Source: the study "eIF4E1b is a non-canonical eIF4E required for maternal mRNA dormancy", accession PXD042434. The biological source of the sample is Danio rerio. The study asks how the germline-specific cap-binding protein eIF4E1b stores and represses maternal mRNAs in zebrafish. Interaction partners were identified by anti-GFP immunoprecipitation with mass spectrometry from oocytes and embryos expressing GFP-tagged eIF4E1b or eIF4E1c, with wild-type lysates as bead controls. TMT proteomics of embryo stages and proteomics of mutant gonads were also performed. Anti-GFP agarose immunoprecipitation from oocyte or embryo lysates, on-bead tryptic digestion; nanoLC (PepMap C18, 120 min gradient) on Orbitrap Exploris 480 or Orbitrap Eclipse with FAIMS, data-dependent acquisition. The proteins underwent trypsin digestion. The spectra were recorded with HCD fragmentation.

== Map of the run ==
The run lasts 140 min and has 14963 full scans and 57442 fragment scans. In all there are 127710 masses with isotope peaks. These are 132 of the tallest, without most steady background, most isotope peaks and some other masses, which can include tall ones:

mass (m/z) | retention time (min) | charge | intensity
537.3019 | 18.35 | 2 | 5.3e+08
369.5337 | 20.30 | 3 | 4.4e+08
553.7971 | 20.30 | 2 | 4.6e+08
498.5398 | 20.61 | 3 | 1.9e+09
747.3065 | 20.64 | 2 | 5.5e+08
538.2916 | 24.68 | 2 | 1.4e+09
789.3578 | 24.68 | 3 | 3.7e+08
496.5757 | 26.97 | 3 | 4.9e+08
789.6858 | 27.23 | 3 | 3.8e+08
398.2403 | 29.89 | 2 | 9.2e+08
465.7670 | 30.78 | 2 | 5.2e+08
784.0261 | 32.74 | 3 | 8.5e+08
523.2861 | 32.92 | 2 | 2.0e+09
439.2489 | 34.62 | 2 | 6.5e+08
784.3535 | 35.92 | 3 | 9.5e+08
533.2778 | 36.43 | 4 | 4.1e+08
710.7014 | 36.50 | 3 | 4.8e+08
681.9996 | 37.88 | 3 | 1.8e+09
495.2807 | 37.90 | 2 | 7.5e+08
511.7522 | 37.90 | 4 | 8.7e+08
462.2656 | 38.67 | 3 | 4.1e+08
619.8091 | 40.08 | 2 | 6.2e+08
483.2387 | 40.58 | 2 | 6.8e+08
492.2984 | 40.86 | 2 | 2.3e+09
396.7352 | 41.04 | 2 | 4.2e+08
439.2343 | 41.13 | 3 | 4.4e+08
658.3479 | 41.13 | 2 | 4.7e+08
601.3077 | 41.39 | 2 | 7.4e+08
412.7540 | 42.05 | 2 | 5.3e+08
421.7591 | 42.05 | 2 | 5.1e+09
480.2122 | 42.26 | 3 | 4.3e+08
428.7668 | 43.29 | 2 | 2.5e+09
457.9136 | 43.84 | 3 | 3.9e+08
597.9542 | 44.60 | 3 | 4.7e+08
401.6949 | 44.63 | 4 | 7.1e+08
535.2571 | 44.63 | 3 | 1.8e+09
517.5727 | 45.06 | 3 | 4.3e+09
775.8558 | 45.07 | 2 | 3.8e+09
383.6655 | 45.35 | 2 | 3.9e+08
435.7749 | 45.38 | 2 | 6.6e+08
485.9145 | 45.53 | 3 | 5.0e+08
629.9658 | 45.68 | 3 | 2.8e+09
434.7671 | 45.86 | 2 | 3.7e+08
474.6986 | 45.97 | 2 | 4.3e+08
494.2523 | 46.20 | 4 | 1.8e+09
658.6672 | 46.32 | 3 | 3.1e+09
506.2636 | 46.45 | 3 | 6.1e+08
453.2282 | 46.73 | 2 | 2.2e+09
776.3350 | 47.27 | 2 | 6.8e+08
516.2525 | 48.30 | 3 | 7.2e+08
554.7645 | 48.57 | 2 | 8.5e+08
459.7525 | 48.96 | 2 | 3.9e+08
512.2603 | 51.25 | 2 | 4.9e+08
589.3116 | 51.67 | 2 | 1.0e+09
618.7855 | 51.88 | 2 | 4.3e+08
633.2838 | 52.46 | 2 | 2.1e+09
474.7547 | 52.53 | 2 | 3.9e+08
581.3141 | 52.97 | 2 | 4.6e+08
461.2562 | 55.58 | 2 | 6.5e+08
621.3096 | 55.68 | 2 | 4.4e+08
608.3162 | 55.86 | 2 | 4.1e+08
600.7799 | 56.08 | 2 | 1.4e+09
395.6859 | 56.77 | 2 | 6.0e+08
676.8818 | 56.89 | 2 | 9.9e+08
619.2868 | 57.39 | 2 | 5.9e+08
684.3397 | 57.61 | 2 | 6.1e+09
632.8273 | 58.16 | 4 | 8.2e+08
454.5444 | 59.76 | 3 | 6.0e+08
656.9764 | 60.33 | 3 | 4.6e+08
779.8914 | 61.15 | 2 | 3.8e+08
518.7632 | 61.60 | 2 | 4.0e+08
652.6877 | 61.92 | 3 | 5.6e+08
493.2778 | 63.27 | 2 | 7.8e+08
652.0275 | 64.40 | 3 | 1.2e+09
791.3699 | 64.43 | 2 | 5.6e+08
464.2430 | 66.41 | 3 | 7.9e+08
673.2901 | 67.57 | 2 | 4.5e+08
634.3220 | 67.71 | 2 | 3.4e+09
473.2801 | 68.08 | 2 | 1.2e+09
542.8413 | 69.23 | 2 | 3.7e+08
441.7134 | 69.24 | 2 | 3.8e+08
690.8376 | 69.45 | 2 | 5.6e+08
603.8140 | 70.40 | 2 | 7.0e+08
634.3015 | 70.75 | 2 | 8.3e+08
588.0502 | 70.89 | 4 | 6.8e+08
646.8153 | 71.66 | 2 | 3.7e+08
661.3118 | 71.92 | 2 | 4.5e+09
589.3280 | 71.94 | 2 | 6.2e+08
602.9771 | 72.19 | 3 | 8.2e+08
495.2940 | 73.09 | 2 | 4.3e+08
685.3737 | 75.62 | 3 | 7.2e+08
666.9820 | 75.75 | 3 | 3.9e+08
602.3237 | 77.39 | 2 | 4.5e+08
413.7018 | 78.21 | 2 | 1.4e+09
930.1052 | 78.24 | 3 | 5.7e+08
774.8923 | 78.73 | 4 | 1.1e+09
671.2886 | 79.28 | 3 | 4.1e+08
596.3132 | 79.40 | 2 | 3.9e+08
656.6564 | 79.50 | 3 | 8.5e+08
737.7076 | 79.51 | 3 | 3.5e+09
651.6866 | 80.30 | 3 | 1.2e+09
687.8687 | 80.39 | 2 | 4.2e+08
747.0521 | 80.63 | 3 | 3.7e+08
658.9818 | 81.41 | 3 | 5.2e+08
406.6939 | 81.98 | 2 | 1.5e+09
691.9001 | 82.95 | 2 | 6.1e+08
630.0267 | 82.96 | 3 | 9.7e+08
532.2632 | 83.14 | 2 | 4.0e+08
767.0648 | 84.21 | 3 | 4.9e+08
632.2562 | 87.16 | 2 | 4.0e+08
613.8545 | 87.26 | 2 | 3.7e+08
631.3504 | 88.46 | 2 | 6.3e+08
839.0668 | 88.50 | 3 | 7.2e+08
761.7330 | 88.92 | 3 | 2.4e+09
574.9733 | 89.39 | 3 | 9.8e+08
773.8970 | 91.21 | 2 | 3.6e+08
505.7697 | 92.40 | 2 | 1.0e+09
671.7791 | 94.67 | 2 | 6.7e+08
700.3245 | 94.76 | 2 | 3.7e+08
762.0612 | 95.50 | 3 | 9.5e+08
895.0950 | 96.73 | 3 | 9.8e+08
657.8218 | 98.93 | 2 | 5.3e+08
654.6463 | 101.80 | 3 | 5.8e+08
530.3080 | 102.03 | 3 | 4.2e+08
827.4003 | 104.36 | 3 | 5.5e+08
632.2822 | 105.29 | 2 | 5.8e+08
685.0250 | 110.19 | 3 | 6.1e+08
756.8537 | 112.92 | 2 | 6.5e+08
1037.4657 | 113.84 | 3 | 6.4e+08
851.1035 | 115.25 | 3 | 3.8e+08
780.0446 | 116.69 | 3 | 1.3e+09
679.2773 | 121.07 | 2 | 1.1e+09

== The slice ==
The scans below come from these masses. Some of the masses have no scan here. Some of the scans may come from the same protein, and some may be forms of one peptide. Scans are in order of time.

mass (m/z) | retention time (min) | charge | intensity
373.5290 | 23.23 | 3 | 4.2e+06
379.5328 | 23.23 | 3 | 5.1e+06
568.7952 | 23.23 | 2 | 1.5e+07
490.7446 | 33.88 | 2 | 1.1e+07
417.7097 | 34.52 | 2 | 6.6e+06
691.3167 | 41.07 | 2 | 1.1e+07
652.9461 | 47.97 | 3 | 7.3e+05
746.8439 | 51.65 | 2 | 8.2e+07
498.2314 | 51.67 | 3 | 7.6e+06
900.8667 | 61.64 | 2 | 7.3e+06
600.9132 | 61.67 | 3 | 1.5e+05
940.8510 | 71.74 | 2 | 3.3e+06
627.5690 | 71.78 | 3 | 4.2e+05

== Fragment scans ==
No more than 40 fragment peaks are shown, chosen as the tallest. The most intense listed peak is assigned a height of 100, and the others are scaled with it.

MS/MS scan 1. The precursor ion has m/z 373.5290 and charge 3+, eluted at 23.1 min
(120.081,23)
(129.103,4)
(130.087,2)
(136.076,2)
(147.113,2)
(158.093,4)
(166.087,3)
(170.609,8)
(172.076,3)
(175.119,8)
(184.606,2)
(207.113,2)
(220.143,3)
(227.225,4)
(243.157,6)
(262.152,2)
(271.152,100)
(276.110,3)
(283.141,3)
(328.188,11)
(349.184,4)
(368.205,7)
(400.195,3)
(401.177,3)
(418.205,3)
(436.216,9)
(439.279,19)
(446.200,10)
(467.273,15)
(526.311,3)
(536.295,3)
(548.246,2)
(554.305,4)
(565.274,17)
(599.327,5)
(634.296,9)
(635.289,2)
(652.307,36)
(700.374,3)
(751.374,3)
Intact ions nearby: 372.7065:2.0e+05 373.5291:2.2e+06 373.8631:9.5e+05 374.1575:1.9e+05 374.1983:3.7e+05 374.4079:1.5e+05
Sequences that fit: no peptide assigned

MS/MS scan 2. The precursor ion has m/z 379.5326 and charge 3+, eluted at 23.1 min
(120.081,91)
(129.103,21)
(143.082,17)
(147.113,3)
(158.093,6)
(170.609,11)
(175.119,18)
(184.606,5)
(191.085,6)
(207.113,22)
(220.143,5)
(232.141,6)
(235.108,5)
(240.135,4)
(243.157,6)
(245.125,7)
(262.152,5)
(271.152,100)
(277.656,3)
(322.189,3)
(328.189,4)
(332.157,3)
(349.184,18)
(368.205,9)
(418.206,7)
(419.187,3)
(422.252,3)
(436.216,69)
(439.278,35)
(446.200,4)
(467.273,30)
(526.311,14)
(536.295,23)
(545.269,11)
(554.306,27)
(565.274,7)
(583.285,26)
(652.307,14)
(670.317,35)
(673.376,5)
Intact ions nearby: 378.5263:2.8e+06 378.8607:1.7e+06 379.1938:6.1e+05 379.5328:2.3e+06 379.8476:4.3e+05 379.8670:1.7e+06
Sequences that fit:
1) RGGPVSFSSSR	high
From: Myosin-10 isoform X1 (myh10, A0A8M3BA62)
What each peak is: 175.119 (y1 +R), 262.152 (y2 +S), 349.184 (y3 +S), 436.216 (y4 +S), 583.285 (y5 +F), 670.317 (y6 +S), 271.152 (b3 +RGG), 368.205 (b4 +P), 184.606 (b4²⁺), 467.273 (b5 +V), 554.306 (b6 +S), 277.656 (b6²⁺), 158.093 (y1-NH3), 245.125 (y2-NH3), 332.157 (y3-NH3), 418.206 (y4-H2O), 419.187 (y4-NH3), 565.274 (y5-H2O), 652.307 (y6-H2O), 536.295 (b6-H2O), 243.157 (a3), 439.278 (a5), 526.311 (a6), 207.113 (int(SF-CO)), 235.108 (int(SF)), 120.081 (F immonium)

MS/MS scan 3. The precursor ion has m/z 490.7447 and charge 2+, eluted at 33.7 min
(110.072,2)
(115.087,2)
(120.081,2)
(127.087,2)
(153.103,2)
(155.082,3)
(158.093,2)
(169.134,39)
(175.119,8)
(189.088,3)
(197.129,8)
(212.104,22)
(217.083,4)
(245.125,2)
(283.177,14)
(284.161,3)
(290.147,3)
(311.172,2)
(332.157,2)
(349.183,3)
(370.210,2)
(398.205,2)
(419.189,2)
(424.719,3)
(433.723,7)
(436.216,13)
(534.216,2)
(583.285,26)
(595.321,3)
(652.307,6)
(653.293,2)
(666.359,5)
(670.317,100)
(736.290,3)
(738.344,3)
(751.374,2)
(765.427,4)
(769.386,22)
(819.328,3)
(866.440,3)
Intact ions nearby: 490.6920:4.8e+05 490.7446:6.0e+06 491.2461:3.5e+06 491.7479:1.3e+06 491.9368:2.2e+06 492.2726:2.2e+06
Against scan 2, the neutral mass is about 156.10 Da lighter. Shared peaks include that scan's y1, y3, y4, y5 and y6. Moved by the same mass: that scan's b4 to 212.104 (b3 here), b5 to 311.172 (b4 here), b6 to 398.205 (b5 here).
Sequences that fit:
1) GGPVSFSSSR	high
From: Myosin-10 isoform X1 (myh10, A0A8M3BA62)
What each peak is: 175.119 (y1 +R), 349.183 (y3 +SS), 436.216 (y4 +S), 583.285 (y5 +F), 670.317 (y6 +S), 769.386 (y7 +V), 866.440 (y8 +P), 433.723 (y8²⁺), 212.104 (b3 +GGP), 311.172 (b4 +V), 398.205 (b5 +S), 158.093 (y1-NH3), 245.125 (y2-NH3), 332.157 (y3-NH3), 419.189 (y4-NH3), 652.307 (y6-H2O), 653.293 (y6-NH3), 751.374 (y7-H2O), 424.719 (y8-H2O²⁺), 283.177 (a4), 370.210 (a5), 127.087 (int(GP-CO)), 155.082 (int(GP)), 169.134 (int(PV-CO)), 197.129 (int(PV)), 284.161 (int(PVS)), 120.081 (F immonium)

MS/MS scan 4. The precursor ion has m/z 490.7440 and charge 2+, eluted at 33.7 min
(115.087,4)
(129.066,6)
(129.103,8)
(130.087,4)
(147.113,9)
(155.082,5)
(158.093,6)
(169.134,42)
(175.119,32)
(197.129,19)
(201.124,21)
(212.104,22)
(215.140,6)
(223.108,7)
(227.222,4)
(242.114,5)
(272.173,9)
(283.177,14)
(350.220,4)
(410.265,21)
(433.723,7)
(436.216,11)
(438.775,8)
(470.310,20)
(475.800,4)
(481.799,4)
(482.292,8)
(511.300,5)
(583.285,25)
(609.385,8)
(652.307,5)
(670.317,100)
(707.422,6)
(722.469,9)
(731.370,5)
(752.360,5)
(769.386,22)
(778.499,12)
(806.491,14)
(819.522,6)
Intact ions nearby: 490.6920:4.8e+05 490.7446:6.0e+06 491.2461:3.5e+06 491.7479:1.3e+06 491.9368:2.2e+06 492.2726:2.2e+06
Same precursor as scan 3 and at about the same time. The peaks in common include that scan's b3, y1, y4, y5, y6, y7 and y8²⁺.
Sequences that fit:
1) GGPVSFSSSR	high
From: Myosin-10 isoform X1 (myh10, A0A8M3BA62)
What each peak is: 175.119 (y1 +R), 436.216 (y4 +SSS), 583.285 (y5 +F), 670.317 (y6 +S), 769.386 (y7 +V), 433.723 (y8²⁺ +P), 212.104 (b3 +GGP), 158.093 (y1-NH3), 652.307 (y6-H2O), 752.360 (y7-NH3), 155.082 (int(GP)), 169.134 (int(PV-CO)), 197.129 (int(PV))

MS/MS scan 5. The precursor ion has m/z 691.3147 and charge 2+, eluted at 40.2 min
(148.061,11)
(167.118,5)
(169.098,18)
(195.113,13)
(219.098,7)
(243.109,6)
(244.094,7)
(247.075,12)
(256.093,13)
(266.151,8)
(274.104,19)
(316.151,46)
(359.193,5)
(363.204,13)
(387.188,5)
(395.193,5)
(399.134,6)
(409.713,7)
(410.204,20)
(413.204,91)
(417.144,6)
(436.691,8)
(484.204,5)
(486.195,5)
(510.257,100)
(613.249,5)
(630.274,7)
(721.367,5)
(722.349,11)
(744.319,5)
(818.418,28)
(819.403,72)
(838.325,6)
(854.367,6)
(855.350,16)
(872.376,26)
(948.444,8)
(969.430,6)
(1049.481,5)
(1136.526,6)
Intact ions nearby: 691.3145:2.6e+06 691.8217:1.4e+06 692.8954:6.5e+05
Sequences that fit:
1) ASDLNENQPPPAE	high
From: Myosin-10 isoform X1 (myh10, A0A8M3BA62)
What each peak is: 148.061 (y1 +E), 219.098 (y2 +A), 316.151 (y3 +P), 413.204 (y4 +P), 510.257 (y5 +P), 274.104 (b3 +ASD), 387.188 (b4 +L), 630.274 (b6 +NE), 744.319 (b7 +N), 872.376 (b8 +Q), 969.430 (b9 +P), 395.193 (y4-H2O), 256.093 (b3-H2O), 484.204 (b5-NH3), 613.249 (b6-NH3), 854.367 (b8-H2O), 855.350 (b8-NH3), 359.193 (a4), 167.118 (int(PP-CO)), 169.098 (int(PA)), 195.113 (int(PP)), 243.109 (int(NQ)), 244.094 (int(NE)), 266.151 (int(PPA)), 363.204 (int(PPPA)), 486.195 (int(NENQ))

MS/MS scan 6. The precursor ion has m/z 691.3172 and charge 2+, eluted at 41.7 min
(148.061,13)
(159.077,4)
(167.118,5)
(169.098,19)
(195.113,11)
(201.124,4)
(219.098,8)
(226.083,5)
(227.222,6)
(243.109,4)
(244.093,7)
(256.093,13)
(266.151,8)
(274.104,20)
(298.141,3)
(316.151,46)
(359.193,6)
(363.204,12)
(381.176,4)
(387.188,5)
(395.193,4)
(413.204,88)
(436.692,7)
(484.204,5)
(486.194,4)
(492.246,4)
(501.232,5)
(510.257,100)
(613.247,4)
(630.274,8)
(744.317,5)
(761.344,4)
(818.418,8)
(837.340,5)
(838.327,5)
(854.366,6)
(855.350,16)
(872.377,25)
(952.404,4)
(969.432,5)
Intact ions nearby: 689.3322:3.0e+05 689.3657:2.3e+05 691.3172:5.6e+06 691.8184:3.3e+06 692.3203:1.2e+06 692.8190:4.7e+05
The same precursor as scan 5, but 2 min later. Shared peaks include that scan's b7, b8, b9, y1, y2, y3, y4 and y5.
Sequences that fit:
1) ASDLNENQPPPAE	high
From: Myosin-10 isoform X1 (myh10, A0A8M3BA62)
What each peak is: 148.061 (y1 +E), 219.098 (y2 +A), 316.151 (y3 +P), 413.204 (y4 +P), 510.257 (y5 +P), 159.077 (b2 +AS), 274.104 (b3 +D), 387.188 (b4 +L), 501.232 (b5 +N), 630.274 (b6 +E), 744.317 (b7 +N), 872.377 (b8 +Q), 969.432 (b9 +P), 298.141 (y3-H2O), 395.193 (y4-H2O), 492.246 (y5-H2O), 256.093 (b3-H2O), 484.204 (b5-NH3), 613.247 (b6-NH3), 854.366 (b8-H2O), 855.350 (b8-NH3), 952.404 (b9-NH3), 359.193 (a4), 167.118 (int(PP-CO)), 169.098 (int(PA)), 195.113 (int(PP)), 226.083 (int(NE-H2O)), 243.109 (int(NQ)), 244.093 (int(NE)), 266.151 (int(PPA)), 363.204 (int(PPPA)), 486.194 (int(NENQ))

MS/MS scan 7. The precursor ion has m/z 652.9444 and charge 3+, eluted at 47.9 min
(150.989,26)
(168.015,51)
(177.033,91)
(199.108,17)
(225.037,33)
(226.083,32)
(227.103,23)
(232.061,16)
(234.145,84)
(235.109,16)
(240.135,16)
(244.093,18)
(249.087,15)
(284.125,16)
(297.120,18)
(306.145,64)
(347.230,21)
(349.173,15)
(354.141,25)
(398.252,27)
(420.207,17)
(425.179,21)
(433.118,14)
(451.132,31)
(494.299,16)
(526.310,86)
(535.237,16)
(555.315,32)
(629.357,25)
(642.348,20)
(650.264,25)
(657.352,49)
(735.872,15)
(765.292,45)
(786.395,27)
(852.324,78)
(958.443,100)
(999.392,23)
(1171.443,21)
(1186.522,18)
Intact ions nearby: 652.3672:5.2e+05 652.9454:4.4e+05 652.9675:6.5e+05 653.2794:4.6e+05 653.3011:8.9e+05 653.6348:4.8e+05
Sequences that fit:
1) RQLQMEGDFSDDDADSK	fairly high
From: Myosin-10 isoform X1 (myh10, A0A8M3BA62)
What each peak is: 234.145 (y2 +SK), 349.173 (y3 +D), 420.207 (y4 +A), 535.237 (y5 +D), 650.264 (y6 +D), 765.292 (y7 +D), 852.324 (y8 +S), 999.392 (y9 +F), 1171.443 (y11 +GD), 398.252 (b3 +RQL), 526.310 (b4 +Q), 657.352 (b5 +M), 786.395 (b6 +E), 958.443 (b8 +GD), 629.357 (a5), 235.109 (int(FS)), 433.118 (int(SDDD))

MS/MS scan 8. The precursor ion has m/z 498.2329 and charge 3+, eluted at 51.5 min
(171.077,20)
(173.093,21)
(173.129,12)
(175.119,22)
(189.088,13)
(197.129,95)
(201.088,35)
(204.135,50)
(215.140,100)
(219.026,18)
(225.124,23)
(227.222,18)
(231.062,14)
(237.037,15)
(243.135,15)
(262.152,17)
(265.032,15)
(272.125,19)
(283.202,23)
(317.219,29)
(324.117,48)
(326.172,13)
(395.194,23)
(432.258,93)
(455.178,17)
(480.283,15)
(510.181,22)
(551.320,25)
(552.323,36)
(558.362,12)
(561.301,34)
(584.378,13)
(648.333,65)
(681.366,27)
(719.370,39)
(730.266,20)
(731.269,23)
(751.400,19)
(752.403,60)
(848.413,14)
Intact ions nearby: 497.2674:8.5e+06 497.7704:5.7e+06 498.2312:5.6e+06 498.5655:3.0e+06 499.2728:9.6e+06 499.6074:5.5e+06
Sequences that fit:
1) ELDDATEASEGLSR	high
From: Myosin-10 isoform X1 (myh10, A0A8M3BA62)
What each peak is: 175.119 (y1 +R), 262.152 (y2 +S), 432.258 (y4 +GL), 561.301 (y5 +E), 648.333 (y6 +S), 719.370 (y7 +A), 848.413 (y8 +E), 243.135 (b2 +EL), 225.124 (b2-H2O), 455.178 (b4-H2O), 215.140 (a2)
Apparently also in the isolation window: EIAEAYLGK (2+), giving 204.135 (y2), 317.219 (y3), 480.283 (y4), 551.320 (y5), 751.400 (y7)

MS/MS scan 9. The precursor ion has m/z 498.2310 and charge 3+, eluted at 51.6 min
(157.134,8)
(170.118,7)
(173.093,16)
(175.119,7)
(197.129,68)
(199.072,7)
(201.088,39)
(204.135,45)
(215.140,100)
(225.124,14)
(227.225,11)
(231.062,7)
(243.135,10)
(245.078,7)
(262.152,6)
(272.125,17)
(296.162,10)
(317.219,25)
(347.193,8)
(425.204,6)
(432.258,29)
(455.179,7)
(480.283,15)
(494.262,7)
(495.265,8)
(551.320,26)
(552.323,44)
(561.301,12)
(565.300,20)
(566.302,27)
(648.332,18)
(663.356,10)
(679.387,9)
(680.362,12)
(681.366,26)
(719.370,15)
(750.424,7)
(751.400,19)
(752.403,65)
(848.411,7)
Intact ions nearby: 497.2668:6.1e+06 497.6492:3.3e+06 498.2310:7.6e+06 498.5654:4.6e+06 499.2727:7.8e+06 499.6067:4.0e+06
Same precursor as scan 8 and at about the same time. The peaks in common include scan 8's b2, y1, y2, y4, y5, y6, y7 and y8.
Sequences that fit:
1) ELDDATEASEGLSR	high
From: Myosin-10 isoform X1 (myh10, A0A8M3BA62)
What each peak is: 175.119 (y1 +R), 262.152 (y2 +S), 432.258 (y4 +GL), 561.301 (y5 +E), 648.332 (y6 +S), 719.370 (y7 +A), 848.411 (y8 +E), 243.135 (b2 +EL), 225.124 (b2-H2O), 455.179 (b4-H2O), 215.140 (a2)
Apparently also in the isolation window: EIAEAYLGK (2+), giving 204.135 (y2), 317.219 (y3), 480.283 (y4), 551.320 (y5), 680.362 (y6), 751.400 (y7)

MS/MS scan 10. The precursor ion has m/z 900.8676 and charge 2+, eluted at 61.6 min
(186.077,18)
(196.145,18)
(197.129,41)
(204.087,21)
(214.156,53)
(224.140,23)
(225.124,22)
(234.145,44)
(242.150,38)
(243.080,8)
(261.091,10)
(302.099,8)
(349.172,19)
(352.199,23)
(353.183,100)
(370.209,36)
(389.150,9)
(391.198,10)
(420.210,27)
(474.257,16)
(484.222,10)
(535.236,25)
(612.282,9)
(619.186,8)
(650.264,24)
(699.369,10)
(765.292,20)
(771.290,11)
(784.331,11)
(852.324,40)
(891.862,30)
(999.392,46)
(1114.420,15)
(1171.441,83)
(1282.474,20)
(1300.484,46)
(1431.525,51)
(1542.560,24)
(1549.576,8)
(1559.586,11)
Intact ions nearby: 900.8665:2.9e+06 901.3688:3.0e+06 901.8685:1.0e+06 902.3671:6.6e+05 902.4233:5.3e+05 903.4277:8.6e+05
Against scan 7, this peptide measures about 156.09 Da lighter. Shared peaks include that scan's y3, y4, y5, y6, y7, y8, y9 and y11.
Sequences that fit:
1) QLQMEGDFSDDDADSK	high
From: Myosin-10 isoform X1 (myh10, A0A8M3BA62)
What each peak is: 234.145 (y2 +SK), 349.172 (y3 +D), 420.210 (y4 +A), 535.236 (y5 +D), 650.264 (y6 +D), 765.292 (y7 +D), 852.324 (y8 +S), 999.392 (y9 +F), 1114.420 (y10 +D), 1171.441 (y11 +G), 1300.484 (y12 +E), 1431.525 (y13 +M), 1559.586 (y14 +Q), 242.150 (b2 +QL), 370.209 (b3 +Q), 1282.474 (y12-H2O), 1542.560 (y14-NH3), 771.290 (y14-H2O²⁺), 224.140 (b2-H2O), 225.124 (b2-NH3), 352.199 (b3-H2O), 353.183 (b3-NH3), 484.222 (b4-NH3), 612.282 (b5-H2O), 784.331 (b7-H2O), 1549.576 (b14-H2O), 214.156 (a2), 891.862 (prec-H2O²⁺), 243.080 (int(ME-H2O)), 261.091 (int(ME)), 302.099 (int(EGD)), 389.150 (int(QME))

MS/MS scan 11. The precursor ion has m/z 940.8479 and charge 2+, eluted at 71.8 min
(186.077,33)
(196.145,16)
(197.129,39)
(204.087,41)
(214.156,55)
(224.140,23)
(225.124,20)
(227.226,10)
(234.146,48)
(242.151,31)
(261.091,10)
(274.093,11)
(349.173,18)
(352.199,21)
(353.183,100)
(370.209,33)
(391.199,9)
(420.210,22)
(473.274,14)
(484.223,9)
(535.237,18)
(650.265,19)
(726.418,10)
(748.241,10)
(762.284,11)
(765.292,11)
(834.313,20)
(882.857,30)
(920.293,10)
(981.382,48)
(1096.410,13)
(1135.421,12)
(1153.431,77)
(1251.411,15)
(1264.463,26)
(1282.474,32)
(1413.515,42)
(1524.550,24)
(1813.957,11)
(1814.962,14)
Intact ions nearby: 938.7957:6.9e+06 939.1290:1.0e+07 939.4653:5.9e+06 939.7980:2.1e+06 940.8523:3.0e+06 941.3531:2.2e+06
Compared with scan 10, this peptide measures about 79.96 Da heavier. The peaks in common include that scan's b2, b3, y2, y3, y4, y5, y6 and y7. Moved by the same mass: that scan's y11 to 1251.411.
Sequences that fit:
1) QLQMEGDFS(ph)DDDADSK	high
From: Myosin-10 isoform X1 (myh10, A0A8M3BA62)
What each peak is: 234.146 (y2 +SK), 349.173 (y3 +D), 420.210 (y4 +A), 535.237 (y5 +D), 650.265 (y6 +D), 765.292 (y7 +D), 1251.411 (y11), 242.151 (b2 +QL), 370.209 (b3 +Q), 834.313 (y8-H3PO4), 981.382 (y9-H3PO4), 1096.410 (y10-H3PO4), 1153.431 (y11-H3PO4), 1282.474 (y12-H3PO4), 1413.515 (y13-H3PO4), 224.140 (b2-H2O), 225.124 (b2-NH3), 352.199 (b3-H2O), 353.183 (b3-NH3), 484.223 (b4-NH3), 214.156 (a2), 261.091 (int(ME))

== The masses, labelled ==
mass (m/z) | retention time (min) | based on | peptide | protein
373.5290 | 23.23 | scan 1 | no label | -
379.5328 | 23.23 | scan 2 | RGGPVSFSSSR | myh10
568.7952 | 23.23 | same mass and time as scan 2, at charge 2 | RGGPVSFSSSR | myh10
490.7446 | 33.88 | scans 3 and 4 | GGPVSFSSSR | myh10
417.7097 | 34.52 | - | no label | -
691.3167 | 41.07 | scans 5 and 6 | ASDLNENQPPPAE | myh10
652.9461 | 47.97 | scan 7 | RQLQMEGDFSDDDADSK | myh10
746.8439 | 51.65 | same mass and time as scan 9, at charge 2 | ELDDATEASEGLSR | myh10
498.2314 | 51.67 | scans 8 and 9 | ELDDATEASEGLSR | myh10
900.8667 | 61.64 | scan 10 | QLQMEGDFSDDDADSK | myh10
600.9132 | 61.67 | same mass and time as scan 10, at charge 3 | QLQMEGDFSDDDADSK | myh10
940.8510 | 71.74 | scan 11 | QLQMEGDFS(ph)DDDADSK | myh10
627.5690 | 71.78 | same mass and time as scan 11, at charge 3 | QLQMEGDFS(ph)DDDADSK | myh10

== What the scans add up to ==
- Scans 2, 3, 4, 5, 6, 7, 8, 9, 10 and 11: 6 peptides of Myosin-10 isoform X1 (myh10, A0A8M3BA62). These scans cover residues 1947-1960, 1971-1981 and 1985-2014 of its 2014 residues.